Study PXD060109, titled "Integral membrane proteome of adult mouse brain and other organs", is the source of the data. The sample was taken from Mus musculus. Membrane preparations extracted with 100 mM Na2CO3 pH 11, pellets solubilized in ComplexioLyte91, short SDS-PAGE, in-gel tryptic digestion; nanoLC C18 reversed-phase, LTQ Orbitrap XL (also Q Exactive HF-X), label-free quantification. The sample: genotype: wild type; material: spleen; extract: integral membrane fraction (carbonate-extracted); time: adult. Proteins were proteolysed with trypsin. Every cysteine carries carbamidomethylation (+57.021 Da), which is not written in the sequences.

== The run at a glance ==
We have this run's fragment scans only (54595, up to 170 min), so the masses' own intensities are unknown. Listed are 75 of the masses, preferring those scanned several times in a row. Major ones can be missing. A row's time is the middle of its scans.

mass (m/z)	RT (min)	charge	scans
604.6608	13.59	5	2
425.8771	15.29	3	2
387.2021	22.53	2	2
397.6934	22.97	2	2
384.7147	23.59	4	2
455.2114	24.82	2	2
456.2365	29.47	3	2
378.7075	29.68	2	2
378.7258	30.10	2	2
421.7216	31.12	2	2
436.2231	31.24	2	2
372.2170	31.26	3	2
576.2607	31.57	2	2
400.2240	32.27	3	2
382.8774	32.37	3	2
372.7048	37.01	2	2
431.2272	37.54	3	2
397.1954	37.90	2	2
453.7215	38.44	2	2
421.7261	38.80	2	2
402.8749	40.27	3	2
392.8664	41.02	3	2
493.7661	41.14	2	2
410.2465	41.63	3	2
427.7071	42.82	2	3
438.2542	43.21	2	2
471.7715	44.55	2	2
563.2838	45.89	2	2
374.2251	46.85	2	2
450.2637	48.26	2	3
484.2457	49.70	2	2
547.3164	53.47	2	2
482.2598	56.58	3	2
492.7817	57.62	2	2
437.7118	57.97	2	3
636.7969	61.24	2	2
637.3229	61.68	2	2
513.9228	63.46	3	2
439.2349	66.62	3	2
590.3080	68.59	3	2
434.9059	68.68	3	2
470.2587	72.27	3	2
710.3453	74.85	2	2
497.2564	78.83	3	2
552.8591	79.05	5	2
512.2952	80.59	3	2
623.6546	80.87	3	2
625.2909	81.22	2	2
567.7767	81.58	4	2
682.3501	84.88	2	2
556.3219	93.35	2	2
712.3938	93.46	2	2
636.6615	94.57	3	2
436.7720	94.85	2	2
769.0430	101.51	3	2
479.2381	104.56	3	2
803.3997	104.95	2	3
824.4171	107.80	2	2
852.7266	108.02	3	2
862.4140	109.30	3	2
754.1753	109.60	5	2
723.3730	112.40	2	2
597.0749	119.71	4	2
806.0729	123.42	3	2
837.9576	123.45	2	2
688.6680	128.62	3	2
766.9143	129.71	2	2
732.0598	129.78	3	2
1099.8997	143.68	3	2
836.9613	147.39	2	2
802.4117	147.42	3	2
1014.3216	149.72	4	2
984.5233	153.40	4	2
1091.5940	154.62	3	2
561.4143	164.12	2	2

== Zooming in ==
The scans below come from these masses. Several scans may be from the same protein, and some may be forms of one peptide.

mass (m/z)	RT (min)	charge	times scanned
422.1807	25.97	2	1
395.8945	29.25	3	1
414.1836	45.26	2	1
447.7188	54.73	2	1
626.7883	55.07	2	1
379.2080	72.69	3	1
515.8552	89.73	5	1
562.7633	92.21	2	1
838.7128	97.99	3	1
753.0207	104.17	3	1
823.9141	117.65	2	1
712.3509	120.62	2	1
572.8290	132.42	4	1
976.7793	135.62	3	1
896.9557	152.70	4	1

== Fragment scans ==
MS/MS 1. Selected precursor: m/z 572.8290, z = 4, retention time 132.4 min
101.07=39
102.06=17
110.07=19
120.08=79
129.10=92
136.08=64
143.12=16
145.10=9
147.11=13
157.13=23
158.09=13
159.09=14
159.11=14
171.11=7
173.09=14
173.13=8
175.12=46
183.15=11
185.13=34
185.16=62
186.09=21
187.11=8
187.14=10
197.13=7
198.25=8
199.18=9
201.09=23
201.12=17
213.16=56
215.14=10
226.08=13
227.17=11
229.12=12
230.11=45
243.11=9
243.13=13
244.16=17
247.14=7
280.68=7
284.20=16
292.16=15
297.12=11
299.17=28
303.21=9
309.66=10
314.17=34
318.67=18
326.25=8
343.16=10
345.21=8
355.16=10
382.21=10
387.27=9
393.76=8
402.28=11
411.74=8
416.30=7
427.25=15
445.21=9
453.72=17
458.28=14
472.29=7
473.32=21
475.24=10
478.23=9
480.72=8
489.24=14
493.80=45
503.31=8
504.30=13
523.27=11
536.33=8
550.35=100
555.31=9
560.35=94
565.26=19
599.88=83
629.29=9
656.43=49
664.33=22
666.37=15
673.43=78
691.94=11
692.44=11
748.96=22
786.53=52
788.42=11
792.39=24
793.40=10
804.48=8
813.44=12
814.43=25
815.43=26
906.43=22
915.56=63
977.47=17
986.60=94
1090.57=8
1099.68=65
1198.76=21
Leading candidate: YKGESVQNALVLAELLSAVKR [high, 99%]
Interpreted peaks: y1 = 175.12 | y2 = 303.21 | y3 = 402.28 | y4 = 473.32 | y5 = 560.35 | y5++ = 280.68 | y6 = 673.43 | y7 = 786.53 | y7++ = 393.76 | y8 = 915.56 | y8++ = 458.28 | y9 = 986.60 | y9++ = 493.80 | y10 = 1099.68 | y10++ = 550.35 | y11 = 1198.76 | y11++ = 599.88 | y12++ = 656.43 | y13++ = 691.94 | y14++ = 748.96 | y19+++ = 666.37 | b2 = 292.16 | b4 = 478.23 | b5 = 565.26 | b6 = 664.33 | b7 = 792.39 | b8 = 906.43 | b8++ = 453.72 | b9 = 977.47 | b9++ = 489.24 | b10 = 1090.57 | y1-NH3 = 158.09 | y15-NH3++ = 804.48 | b8-NH3++ = 445.21 | b9-NH3++ = 480.72 | AV-CO internal = 143.12 | AL-CO internal = 157.13 | SV-CO internal = 159.11 | AV internal = 171.11 | AE-CO internal = 173.09 | LS-CO internal = 173.13 | AL internal = 185.13 | LV-CO internal = 185.16 | NA internal = 186.09 | SV internal = 187.11 | LL-CO internal = 199.18 | AE internal = 201.09 | LS internal = 201.12 | LV internal = 213.16 | EL-CO internal = 215.14 | LL internal = 227.17 | QN internal = 243.11 | EL internal = 243.13 | ALV internal = 284.20 | NAL internal = 299.17 | LAE internal = 314.17 | LVL internal = 326.25 | LAEL internal = 427.25 | imm(Q) = 101.07 | imm(E) = 102.06 | imm(Y) = 136.08 | y13++ 13C = 692.44

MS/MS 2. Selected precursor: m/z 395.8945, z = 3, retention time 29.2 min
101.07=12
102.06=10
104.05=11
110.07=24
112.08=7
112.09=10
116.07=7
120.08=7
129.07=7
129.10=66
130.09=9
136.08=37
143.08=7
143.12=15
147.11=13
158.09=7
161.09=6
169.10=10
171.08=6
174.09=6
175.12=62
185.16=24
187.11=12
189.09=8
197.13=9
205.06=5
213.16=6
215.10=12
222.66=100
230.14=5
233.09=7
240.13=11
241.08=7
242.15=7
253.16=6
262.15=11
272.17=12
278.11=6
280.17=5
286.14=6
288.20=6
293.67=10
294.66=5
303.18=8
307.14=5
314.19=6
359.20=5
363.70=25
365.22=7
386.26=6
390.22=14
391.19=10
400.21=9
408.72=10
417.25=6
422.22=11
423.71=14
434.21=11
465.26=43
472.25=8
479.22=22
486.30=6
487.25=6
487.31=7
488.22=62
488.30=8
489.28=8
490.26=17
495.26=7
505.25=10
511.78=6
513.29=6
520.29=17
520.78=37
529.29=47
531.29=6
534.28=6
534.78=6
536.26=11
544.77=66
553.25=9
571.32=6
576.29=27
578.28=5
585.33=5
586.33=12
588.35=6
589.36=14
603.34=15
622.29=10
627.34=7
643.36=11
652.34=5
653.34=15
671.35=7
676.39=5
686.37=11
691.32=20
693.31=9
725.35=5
Leading candidate: KQLQEDIRR [high, 99%]
Interpreted peaks: y1 = 175.12 | y3++ = 222.66 | y4++ = 280.17 | y6++ = 408.72 | y7++ = 465.26 | y8++ = 529.29 | y1-NH3 = 158.09 | y2-NH3 = 314.19 | y5-NH3 = 671.35 | y8-H2O++ = 520.29 | y8-NH3++ = 520.78 | b2-NH3 = 240.13 | b2-H2O++ = 120.08 | b6-NH3 = 725.35 | parent-NH3+++ = 390.22 | imm(Q) = 101.07 | imm(E) = 102.06 | imm(R-NH3) = 112.09
Another precursor seems to contribute: VDAAMAGR [z=2] - b2 = 215.10 | y3 = 303.18 | y4 = 434.21 | y5 = 505.25 | y6 = 576.29 | y7 = 691.32

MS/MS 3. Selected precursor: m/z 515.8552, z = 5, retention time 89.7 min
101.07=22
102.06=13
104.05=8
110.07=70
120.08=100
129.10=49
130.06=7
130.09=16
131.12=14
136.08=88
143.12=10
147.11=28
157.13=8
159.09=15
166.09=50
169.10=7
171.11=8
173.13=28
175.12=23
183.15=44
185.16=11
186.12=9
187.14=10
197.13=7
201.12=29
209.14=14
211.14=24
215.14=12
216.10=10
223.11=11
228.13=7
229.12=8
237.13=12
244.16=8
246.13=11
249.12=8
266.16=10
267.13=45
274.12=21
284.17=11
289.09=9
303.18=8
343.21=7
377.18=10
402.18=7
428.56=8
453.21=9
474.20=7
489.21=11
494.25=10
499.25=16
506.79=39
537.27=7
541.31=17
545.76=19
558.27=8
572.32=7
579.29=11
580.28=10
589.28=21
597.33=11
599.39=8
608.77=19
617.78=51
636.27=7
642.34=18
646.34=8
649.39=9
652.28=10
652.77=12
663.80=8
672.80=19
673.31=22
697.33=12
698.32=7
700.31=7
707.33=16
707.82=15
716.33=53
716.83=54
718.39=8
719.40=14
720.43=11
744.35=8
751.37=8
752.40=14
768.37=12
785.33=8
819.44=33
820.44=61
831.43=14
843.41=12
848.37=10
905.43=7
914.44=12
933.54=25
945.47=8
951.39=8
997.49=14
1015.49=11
Leading candidate: YSAVHWVATLNVGSGGAHASYYHK [high, 99%]
Interpreted peaks: y1 = 147.11 | y2 = 284.17 | y5 = 697.33 | y6 = 768.37 | y7 = 905.43 | y7++ = 453.21 | y10++ = 545.76 | y11++ = 589.28 | y12++ = 617.78 | b5 = 558.27 | b6 = 744.35 | b7 = 843.41 | b8 = 914.44 | b9 = 1015.49 | y1-H2O = 129.10 | y1-NH3 = 130.09 | y2-H2O = 266.16 | y12-H2O++ = 608.77 | b9-H2O = 997.49 | b9-H2O++ = 499.25 | a2 = 223.11 | AVHW internal = 494.25 | imm(H) = 110.07 | imm(Y) = 136.08 | imm(W) = 159.09

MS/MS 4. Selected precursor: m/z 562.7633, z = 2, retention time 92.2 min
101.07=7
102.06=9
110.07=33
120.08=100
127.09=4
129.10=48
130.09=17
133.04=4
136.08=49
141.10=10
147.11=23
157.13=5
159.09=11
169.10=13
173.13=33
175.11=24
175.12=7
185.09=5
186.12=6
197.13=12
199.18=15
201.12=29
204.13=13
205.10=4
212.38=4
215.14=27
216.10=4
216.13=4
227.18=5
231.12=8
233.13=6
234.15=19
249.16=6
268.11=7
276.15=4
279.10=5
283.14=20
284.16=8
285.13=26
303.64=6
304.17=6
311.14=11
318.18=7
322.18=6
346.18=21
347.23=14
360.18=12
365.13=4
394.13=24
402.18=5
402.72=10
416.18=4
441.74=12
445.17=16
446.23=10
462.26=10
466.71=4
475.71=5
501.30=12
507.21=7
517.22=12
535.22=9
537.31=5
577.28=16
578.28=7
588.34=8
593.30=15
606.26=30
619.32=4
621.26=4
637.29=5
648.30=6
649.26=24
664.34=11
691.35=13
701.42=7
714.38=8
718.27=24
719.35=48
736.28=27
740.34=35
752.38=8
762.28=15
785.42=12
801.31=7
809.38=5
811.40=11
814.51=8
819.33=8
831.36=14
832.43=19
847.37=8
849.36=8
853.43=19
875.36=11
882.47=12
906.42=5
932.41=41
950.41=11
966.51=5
Leading candidate: FHCGFSITVG [high, 99%]
Interpreted peaks: y2 = 175.11 | y3 = 276.15 | b2 = 285.13 | b3 = 445.17 | b5 = 649.26 | b6 = 736.28 | b7 = 849.36 | b8 = 950.41 | b8++ = 475.71 | b6-H2O = 718.27 | b7-H2O = 831.36 | b7-H2O++ = 416.18 | b8-H2O = 932.41 | b8-H2O++ = 466.71 | a5 = 621.26 | CGF internal = 365.13 | imm(H) = 110.07 | imm(F) = 120.08 | imm(C(cam)) = 133.04

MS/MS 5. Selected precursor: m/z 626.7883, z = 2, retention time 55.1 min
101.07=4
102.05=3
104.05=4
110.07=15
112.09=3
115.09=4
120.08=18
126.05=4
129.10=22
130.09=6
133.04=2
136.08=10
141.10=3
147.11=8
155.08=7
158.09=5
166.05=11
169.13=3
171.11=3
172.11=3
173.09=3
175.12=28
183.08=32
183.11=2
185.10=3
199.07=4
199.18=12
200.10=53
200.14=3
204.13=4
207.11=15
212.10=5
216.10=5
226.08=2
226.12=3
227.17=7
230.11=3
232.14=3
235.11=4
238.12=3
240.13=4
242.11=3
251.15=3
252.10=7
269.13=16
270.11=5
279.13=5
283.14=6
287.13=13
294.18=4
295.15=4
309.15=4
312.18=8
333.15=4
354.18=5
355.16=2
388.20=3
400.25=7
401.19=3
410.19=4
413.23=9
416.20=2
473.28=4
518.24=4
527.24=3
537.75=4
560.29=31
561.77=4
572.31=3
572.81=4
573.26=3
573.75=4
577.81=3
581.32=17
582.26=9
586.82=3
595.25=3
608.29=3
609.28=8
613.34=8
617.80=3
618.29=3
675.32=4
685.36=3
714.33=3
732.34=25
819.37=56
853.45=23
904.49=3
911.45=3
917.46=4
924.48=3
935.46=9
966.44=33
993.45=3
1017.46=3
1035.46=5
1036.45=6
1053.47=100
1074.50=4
Leading candidate: AQSFSGDFTHR [high, 99%]
Interpreted peaks: y1 = 175.12 | y2 = 312.18 | y3 = 413.23 | y4 = 560.29 | y5 = 675.32 | y6 = 732.34 | y7 = 819.37 | y7++ = 410.19 | y8 = 966.44 | y9 = 1053.47 | y9++ = 527.24 | b2 = 200.10 | b3 = 287.13 | y1-NH3 = 158.09 | y2-NH3 = 295.15 | y6-H2O = 714.33 | y7-H2O++ = 401.19 | y9-H2O = 1035.46 | y9-NH3 = 1036.45 | y9-H2O++ = 518.24 | y10-H2O++ = 582.26 | b2-NH3 = 183.08 | b3-H2O = 269.13 | b3-NH3 = 270.11 | b4-H2O = 416.20 | a2 = 172.11 | SF-CO internal = 207.11 | QS internal = 216.10 | SF internal = 235.11 | imm(Q) = 101.07 | imm(H) = 110.07 | imm(R-NH3) = 112.09 | imm(F) = 120.08

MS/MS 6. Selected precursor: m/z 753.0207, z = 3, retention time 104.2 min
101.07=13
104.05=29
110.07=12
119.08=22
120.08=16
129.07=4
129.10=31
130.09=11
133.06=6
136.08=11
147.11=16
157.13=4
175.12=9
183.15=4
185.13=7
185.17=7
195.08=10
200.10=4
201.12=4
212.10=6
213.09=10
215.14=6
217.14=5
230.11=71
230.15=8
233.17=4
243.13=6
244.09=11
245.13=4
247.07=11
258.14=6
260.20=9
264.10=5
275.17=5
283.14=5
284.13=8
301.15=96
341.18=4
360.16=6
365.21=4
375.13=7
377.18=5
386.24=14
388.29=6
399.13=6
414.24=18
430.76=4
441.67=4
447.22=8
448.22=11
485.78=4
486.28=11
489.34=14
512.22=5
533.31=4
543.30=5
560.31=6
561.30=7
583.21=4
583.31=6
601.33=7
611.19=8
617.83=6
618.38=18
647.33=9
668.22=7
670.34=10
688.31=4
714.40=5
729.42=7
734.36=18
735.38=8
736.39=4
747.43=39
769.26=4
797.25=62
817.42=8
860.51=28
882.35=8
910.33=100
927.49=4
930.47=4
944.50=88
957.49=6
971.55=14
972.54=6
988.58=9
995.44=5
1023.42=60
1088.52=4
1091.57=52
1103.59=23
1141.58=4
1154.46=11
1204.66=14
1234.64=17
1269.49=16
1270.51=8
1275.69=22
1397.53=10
Leading candidate: [-17.0265]-QSDCHGEIIMDQLEETKLK [high, 99%]
Interpreted peaks: y1 = 147.11 | y2 = 260.20 | y3 = 388.29 | y4 = 489.34 | y5 = 618.38 | y6 = 747.43 | y7 = 860.51 | y7++ = 430.76 | y8 = 988.58 | y9 = 1103.59 | y10 = 1234.64 | y10++ = 617.83 | b5 = 611.19 | b6 = 668.22 | b7 = 797.25 | b7++ = 399.13 | b8 = 910.33 | b9 = 1023.42 | b9++ = 512.22 | b10 = 1154.46 | b11 = 1269.49 | b12 = 1397.53 | y1-H2O = 129.10 | y1-NH3 = 130.09 | y6-H2O = 729.42 | y6-H2O++ = 365.21 | y8-NH3 = 971.55 | y8-H2O++ = 485.78 | y8-NH3++ = 486.28 | y9-H2O++ = 543.30 | a7 = 769.26 | EI-CO internal = 215.14 | IM-CO internal = 217.14 | TK internal = 230.15 | EI internal = 243.13 | DQ internal = 244.09 | IM internal = 245.13 | MD internal = 247.07 | IMD internal = 360.16 | MDQ internal = 375.13 | imm(Q) = 101.07 | imm(M) = 104.05 | imm(H) = 110.07
Another precursor seems to contribute: TQAIFPISSLGDQK [z=2] - b2 = 230.11 | y2 = 275.17 | b3 = 301.15 | b4 = 414.24 | y4 = 447.22 | b5 = 561.30 | y7 = 734.36 | y9 = 944.50 | y10 = 1091.57 | y11 = 1204.66 | y12 = 1275.69

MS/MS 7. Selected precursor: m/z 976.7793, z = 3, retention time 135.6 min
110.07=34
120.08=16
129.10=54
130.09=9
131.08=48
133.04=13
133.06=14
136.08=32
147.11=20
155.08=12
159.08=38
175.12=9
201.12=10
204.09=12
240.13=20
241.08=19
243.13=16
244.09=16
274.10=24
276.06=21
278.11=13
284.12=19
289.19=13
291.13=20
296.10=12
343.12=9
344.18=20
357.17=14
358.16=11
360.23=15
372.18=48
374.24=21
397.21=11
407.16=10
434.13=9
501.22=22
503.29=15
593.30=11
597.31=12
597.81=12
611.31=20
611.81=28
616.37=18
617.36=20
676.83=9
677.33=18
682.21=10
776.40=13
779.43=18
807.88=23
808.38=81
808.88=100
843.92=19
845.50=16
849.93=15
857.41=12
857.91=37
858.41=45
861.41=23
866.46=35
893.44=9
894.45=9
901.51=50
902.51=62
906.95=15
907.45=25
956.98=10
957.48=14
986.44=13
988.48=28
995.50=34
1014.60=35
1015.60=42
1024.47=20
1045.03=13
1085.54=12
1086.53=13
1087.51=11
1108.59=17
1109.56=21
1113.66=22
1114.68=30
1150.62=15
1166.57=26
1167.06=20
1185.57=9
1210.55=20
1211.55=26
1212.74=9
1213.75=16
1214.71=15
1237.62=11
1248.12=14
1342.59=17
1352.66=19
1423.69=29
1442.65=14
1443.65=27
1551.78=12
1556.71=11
Leading candidate: SADCYNEIYNFKADEIESYLENLK [high, 99%]
Interpreted peaks: y1 = 147.11 | y3 = 374.24 | y4 = 503.29 | y5 = 616.37 | y6 = 779.43 | y7 = 866.46 | y8 = 995.50 | y9 = 1108.59 | y10 = 1237.62 | y11 = 1352.66 | y11++ = 676.83 | y12 = 1423.69 | y13 = 1551.78 | y13++ = 776.40 | y14++ = 849.93 | y15++ = 906.95 | y16++ = 988.48 | y17++ = 1045.03 | y18++ = 1109.56 | y19++ = 1166.57 | y20++ = 1248.12 | b2 = 159.08 | b3 = 274.10 | b4 = 434.13 | y1-H2O = 129.10 | y1-NH3 = 130.09 | a2 = 131.08 | DEI internal = 358.16 | EIE internal = 372.18 | YNE internal = 407.16 | imm(F) = 120.08 | imm(C(cam)) = 133.04 | imm(Y) = 136.08 | y15++ 13C = 907.45

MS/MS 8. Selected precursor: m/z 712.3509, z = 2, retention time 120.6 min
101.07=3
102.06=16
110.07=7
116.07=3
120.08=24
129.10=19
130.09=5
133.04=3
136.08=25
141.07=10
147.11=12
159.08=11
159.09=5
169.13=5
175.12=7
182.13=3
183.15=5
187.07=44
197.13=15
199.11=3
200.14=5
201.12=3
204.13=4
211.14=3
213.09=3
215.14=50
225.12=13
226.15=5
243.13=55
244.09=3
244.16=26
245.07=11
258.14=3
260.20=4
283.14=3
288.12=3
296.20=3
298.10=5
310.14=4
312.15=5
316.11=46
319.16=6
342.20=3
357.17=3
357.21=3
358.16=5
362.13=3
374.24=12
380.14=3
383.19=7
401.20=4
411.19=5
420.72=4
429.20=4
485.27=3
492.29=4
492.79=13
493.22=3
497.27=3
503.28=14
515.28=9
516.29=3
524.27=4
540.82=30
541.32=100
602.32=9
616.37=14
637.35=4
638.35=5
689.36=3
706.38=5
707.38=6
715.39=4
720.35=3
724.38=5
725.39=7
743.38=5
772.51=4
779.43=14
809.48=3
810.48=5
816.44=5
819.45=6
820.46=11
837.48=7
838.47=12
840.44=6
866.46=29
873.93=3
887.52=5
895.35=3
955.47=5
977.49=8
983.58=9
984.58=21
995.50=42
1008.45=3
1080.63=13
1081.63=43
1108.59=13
Relative to scan 7, the neutral mass is about 1504.63 Da lighter. Shared peaks include that scan's y1, y3, y4, y5, y6, y7, y8 and y9.
Leading candidate: ADEIESYLENLK [high, 99%]
Interpreted peaks: y1 = 147.11 | y2 = 260.20 | y3 = 374.24 | y4 = 503.28 | y5 = 616.37 | y6 = 779.43 | y7 = 866.46 | y8 = 995.50 | y9 = 1108.59 | b2 = 187.07 | b3 = 316.11 | b4 = 429.20 | y1-H2O = 129.10 | y1-NH3 = 130.09 | y3-NH3 = 357.21 | y4-H2O = 485.27 | y8-H2O = 977.49 | b3-H2O = 298.10 | b4-H2O = 411.19 | a2 = 159.08 | a3 = 288.12 | a4 = 401.20 | DEI internal = 358.16 | ESY-H2O internal = 362.13 | ESY internal = 380.14 | imm(E) = 102.06 | imm(Y) = 136.08

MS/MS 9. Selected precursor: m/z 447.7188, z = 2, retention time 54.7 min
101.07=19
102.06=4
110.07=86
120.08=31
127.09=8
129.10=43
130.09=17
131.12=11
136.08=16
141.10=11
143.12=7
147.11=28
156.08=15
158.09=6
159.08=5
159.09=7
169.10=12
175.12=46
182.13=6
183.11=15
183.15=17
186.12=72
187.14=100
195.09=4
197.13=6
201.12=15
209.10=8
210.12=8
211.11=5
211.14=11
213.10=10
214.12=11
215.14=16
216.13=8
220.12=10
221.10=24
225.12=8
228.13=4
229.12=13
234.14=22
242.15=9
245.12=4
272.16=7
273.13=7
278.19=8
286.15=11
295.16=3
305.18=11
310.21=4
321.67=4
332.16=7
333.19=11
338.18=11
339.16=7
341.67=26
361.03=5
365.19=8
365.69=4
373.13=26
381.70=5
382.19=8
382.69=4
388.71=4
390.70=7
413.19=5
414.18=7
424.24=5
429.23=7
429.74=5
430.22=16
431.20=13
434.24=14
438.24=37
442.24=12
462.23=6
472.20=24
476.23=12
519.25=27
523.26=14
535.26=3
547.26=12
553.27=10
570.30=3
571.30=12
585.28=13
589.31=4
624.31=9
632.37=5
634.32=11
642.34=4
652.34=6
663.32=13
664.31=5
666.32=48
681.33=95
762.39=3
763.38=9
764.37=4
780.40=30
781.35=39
Leading candidate: IDFGESAR [high, 99%]
Interpreted peaks: y1 = 175.12 | y3 = 333.19 | y4 = 462.23 | y5 = 519.25 | y6 = 666.32 | y7 = 781.35 | b2 = 229.12 | y1-NH3 = 158.09 | b2-H2O = 211.11 | a2 = 201.12 | imm(E) = 102.06 | imm(F) = 120.08

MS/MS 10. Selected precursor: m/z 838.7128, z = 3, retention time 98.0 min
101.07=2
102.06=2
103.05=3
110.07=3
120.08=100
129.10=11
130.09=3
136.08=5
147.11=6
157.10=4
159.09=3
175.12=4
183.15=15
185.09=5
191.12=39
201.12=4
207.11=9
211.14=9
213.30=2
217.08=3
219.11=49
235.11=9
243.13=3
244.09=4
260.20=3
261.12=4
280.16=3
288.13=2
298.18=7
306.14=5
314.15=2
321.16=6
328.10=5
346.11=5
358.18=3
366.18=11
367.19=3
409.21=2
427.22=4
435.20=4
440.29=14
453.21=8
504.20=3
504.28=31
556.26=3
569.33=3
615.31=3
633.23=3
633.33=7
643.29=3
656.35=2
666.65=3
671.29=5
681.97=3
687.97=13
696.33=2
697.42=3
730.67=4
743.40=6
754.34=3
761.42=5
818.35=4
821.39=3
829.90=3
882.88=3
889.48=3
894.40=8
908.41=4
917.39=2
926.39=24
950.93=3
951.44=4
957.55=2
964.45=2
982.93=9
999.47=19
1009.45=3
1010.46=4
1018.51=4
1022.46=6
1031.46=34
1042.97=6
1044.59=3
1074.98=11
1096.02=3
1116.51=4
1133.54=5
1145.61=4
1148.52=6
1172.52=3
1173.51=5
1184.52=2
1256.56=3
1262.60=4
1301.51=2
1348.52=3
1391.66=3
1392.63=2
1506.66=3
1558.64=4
Leading candidate: FAFSPLSEEDEEDEQKEPM[+15.9949]LK [high, 99%]
Interpreted peaks: y1 = 147.11 | y2 = 260.20 | y4 = 504.28 | y5 = 633.33 | y6 = 761.42 | y7 = 889.48 | y8 = 1018.51 | y9 = 1133.54 | y10 = 1262.60 | y11 = 1391.66 | y11++ = 696.33 | y12 = 1506.66 | y13++ = 818.35 | y14++ = 882.88 | y15++ = 926.39 | y16++ = 982.93 | y17++ = 1031.46 | y18++ = 1074.98 | y19++ = 1148.52 | b2 = 219.11 | b3 = 366.18 | b4 = 453.21 | b20++ = 1184.52 | y1-H2O = 129.10 | y1-NH3 = 130.09 | y4-CH4SO = 440.29 | y5-CH4SO = 569.33 | y5-H2O = 615.31 | y6-CH4SO = 697.42 | y9-NH3 = 1116.51 | y15-CH4SO++ = 894.40 | y15-H2O++ = 917.39 | y17-CH4SO++ = 999.47 | y17-H2O++ = 1022.46 | y18-CH4SO++ = 1042.97 | b4-H2O = 435.20 | a2 = 191.12 | SP-CO internal = 157.10 | PL-CO internal = 183.15 | SP internal = 185.09 | LS internal = 201.12 | FS-CO internal = 207.11 | PL internal = 211.14 | SE internal = 217.08 | FS internal = 235.11 | SPL-H2O internal = 280.16 | AFS-H2O internal = 288.13 | SPL internal = 298.18 | AFS internal = 306.14 | PM[+15.9949]L internal = 358.18 | PLSE internal = 427.22 | PLSEE internal = 556.26 | PLSEED internal = 671.29 | imm(Q) = 101.07 | imm(E) = 102.06 | imm(F) = 120.08

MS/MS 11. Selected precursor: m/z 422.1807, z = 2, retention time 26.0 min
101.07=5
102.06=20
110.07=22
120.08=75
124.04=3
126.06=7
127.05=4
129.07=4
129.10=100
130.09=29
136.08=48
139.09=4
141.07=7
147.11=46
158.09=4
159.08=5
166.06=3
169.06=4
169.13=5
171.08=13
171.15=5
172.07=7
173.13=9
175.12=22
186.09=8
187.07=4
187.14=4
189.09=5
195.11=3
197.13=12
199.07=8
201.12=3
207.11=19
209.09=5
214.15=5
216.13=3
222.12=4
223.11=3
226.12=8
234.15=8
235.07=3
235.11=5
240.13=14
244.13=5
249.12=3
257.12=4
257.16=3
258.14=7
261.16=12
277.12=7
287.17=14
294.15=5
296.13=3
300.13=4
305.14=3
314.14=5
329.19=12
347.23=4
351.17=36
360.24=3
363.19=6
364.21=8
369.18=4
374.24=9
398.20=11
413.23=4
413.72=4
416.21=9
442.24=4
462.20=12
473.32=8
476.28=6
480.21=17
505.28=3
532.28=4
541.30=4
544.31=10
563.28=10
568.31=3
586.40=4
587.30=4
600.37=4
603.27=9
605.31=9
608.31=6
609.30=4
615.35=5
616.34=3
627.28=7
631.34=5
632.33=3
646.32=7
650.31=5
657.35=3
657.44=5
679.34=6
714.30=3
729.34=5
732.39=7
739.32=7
Leading candidate: ESFEGM[+15.9949]K [high, 99%]
Interpreted peaks: y1 = 147.11 | y2 = 294.15 | y3 = 351.17 | y4 = 480.21 | y5 = 627.28 | y5++ = 314.14 | y6 = 714.30 | y1-H2O = 129.10 | y1-NH3 = 130.09 | y3-CH4SO = 287.17 | y4-CH4SO = 416.21 | y4-H2O = 462.20 | y5-CH4SO = 563.28 | y5-H2O++ = 305.14 | y6-CH4SO = 650.31 | b2-H2O = 199.07 | a1 = 102.06 | a2 = 189.09 | imm(F) = 120.08

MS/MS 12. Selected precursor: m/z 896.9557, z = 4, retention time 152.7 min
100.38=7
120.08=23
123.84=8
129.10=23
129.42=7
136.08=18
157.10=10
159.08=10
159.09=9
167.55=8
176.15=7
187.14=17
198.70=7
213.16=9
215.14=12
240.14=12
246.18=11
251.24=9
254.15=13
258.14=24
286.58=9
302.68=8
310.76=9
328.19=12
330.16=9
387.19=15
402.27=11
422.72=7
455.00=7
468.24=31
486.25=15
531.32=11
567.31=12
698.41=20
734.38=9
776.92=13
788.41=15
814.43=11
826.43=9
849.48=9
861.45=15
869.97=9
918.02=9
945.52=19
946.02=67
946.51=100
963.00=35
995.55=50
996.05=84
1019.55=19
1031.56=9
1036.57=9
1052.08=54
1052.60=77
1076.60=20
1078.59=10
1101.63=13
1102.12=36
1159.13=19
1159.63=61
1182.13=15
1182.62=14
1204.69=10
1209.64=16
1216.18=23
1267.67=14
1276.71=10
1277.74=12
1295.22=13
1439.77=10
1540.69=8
Leading candidate: GDDYTATLTLGNPDLIGESVIMVAHFLQSITHR [fairly high, 90%]
Interpreted peaks: y10 = 1209.64 | y12 = 1439.77 | y13++ = 776.92 | y15++ = 869.97 | y17++ = 963.00 | y18++ = 1019.55 | y21++ = 1182.13 | y21+++ = 788.41 | y22+++ = 826.43 | y23++ = 1267.67 | y15-NH3++ = 861.45 | imm(F) = 120.08 | imm(Y) = 136.08

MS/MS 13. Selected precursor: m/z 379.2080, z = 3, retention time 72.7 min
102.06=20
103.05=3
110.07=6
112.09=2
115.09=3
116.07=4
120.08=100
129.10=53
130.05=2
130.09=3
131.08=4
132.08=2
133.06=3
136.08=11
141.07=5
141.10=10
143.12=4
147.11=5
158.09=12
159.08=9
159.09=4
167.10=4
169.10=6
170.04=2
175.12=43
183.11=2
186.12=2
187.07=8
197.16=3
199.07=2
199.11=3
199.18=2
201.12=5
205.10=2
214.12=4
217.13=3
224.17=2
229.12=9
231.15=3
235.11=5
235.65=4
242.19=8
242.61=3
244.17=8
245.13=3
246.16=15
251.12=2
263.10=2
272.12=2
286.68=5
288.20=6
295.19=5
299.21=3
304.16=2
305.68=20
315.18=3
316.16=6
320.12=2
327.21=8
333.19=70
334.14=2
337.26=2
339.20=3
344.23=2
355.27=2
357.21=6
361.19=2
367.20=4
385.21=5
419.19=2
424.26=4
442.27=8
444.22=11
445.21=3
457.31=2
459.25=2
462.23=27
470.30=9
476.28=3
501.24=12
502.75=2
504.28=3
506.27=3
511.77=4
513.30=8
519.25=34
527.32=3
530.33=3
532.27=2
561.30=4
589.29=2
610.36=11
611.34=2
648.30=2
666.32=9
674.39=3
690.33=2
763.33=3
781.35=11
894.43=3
Relative to scan 9, the neutral mass is about 241.18 Da heavier. Recurring here: scan 9's y1, y3, y4, y5, y6 and y7. Moved by the same mass: that scan's b2 to 470.30 (b4 here).
Leading candidate: LKIDFGESAR [high, 99%]
Interpreted peaks: y1 = 175.12 | y2 = 246.16 | y3 = 333.19 | y3++ = 167.10 | y4 = 462.23 | y5 = 519.25 | y6 = 666.32 | y7 = 781.35 | y8 = 894.43 | y9++ = 511.77 | b2 = 242.19 | b3 = 355.27 | b4 = 470.30 | b4++ = 235.65 | b6 = 674.39 | y1-NH3 = 158.09 | y3-H2O = 315.18 | y3-NH3 = 316.16 | y4-H2O = 444.22 | y5-H2O = 501.24 | y5-H2O++ = 251.12 | y7-H2O = 763.33 | b2-H2O = 224.17 | b3-H2O = 337.26 | SA-CO internal = 131.08 | SA-H2O internal = 141.07 | SA internal = 159.08 | GE internal = 187.07 | ID-CO internal = 201.12 | FG internal = 205.10 | ID internal = 229.12 | DF-CO internal = 235.11 | DF internal = 263.10 | DFG internal = 320.12 | FGE internal = 334.14 | KID internal = 357.21 | KIDF internal = 504.28 | imm(E) = 102.06 | imm(R-NH3) = 112.09 | imm(F) = 120.08

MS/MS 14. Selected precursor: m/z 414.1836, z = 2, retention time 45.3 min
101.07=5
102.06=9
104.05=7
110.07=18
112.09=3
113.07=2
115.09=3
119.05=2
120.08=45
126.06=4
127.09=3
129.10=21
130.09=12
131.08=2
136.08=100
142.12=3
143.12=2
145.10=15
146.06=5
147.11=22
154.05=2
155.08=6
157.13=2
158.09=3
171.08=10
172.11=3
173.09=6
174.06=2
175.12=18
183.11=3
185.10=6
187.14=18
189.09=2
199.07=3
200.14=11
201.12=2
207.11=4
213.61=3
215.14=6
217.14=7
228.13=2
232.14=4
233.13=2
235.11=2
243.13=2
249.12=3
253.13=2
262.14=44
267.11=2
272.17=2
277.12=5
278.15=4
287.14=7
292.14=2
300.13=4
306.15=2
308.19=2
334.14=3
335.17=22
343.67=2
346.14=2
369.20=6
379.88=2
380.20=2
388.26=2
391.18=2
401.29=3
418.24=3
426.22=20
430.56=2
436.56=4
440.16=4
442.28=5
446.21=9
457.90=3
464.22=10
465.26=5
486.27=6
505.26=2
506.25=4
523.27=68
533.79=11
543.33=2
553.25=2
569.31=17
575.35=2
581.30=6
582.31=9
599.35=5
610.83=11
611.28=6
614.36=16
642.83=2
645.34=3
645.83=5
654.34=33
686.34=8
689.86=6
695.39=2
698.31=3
Relative to scan 11, this peptide measures about 15.99 Da lighter. The peaks in common include scan 11's y1. Shifted by that mass, divided by the ion's charge: scan 11's y2 to 278.15, y3 to 335.17, y4 to 464.22, y5 to 611.28, y5++ to 306.15.
Leading candidate: ESFEGMK [high, 99%]
Interpreted peaks: y1 = 147.11 | y2 = 278.15 | y3 = 335.17 | y4 = 464.22 | y5 = 611.28 | y5++ = 306.15 | y6 = 698.31 | y1-H2O = 129.10 | y1-NH3 = 130.09 | y4-H2O = 446.21 | b2-H2O = 199.07 | b3-H2O = 346.14 | a1 = 102.06 | a2 = 189.09 | imm(M) = 104.05 | imm(F) = 120.08

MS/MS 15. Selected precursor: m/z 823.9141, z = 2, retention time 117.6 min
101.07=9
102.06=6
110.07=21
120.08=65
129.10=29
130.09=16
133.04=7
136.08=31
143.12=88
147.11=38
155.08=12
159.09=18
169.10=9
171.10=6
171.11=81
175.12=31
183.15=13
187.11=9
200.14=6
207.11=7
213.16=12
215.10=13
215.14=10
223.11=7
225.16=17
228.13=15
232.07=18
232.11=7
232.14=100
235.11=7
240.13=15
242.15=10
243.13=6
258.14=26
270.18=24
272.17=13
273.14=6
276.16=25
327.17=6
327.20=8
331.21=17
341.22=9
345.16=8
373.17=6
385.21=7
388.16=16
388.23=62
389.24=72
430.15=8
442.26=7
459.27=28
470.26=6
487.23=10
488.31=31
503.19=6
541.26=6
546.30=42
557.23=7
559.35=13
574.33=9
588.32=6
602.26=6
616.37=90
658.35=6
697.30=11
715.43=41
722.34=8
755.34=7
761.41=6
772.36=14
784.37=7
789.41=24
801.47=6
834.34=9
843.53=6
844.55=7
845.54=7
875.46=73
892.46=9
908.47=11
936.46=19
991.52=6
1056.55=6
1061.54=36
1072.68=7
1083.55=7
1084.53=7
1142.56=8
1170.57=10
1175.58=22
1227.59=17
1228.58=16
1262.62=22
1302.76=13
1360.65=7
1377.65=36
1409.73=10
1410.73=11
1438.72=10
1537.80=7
Leading candidate: GLVDSNWCVGAVLEK [high, 99%]
Interpreted peaks: y1 = 147.11 | y2 = 276.16 | y3 = 389.24 | y4 = 488.31 | y5 = 559.35 | y6 = 616.37 | y7 = 715.43 | y8 = 875.46 | y9 = 1061.54 | y10 = 1175.58 | y11 = 1262.62 | y12 = 1377.65 | b2 = 171.11 | b3 = 270.18 | b4 = 385.21 | b7 = 772.36 | y1-H2O = 129.10 | y1-NH3 = 130.09 | y2-H2O = 258.14 | b7-NH3 = 755.34 | a2 = 143.12 | VD-CO internal = 187.11 | LV internal = 213.16 | VD internal = 215.10 | LE-CO internal = 215.14 | VGA internal = 228.13 | LE internal = 243.13 | VGAV internal = 327.20 | GAVL internal = 341.22 | SNW internal = 388.16 | DSNW internal = 503.19 | imm(E) = 102.06 | imm(C(cam)) = 133.04 | imm(W) = 159.09

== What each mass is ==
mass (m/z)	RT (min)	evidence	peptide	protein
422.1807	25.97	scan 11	ESFEGM[+15.9949]K	Tmem87a
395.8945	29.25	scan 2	KQLQEDIRR	Epsti1
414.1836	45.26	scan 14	ESFEGMK	Tmem87a
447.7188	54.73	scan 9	IDFGESAR	Gnai3
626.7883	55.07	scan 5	AQSFSGDFTHR	Tmem87a
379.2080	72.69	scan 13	LKIDFGESAR	Gnai3
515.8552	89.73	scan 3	YSAVHWVATLNVGSGGAHASYYHK	Tomm40l
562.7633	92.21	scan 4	FHCGFSITVG	Tomm40l
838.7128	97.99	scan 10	FAFSPLSEEDEEDEQKEPM[+15.9949]LK	Tmem87a
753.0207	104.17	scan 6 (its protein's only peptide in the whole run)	[-17.0265]-QSDCHGEIIMDQLEETKLK	Cd59a (rests on one peptide)
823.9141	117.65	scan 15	GLVDSNWCVGAVLEK	Tomm40l
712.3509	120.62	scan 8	ADEIESYLENLK	Tmem87a
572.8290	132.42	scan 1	YKGESVQNALVLAELLSAVKR	Tmem87a
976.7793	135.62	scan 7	SADCYNEIYNFKADEIESYLENLK	Tmem87a
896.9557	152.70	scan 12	GDDYTATLTLGNPDLIGESVIMVAHFLQSITHR	Tomm40l

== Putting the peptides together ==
- Scans 1, 5, 7, 8, 10, 11 and 14: 6 peptides of Transmembrane protein 87A (Tmem87a, Q8BXN9). These scans cover residues 86-109, 134-144, 285-305 and 469-496 of its 555 residues.
- Scans 3, 4, 12 and 15: 4 peptides of Mitochondrial import receptor subunit TOM40B (Tomm40l, Q9CZR3). These scans cover residues 143-175, 201-224, 263-277 and 299-308 of its 308 residues.
- Scans 9 and 13: 2 peptides of Guanine nucleotide-binding protein G(i) subunit alpha-3 (Gnai3, Q9DC51). These scans cover residues 91-100 of its 354 residues.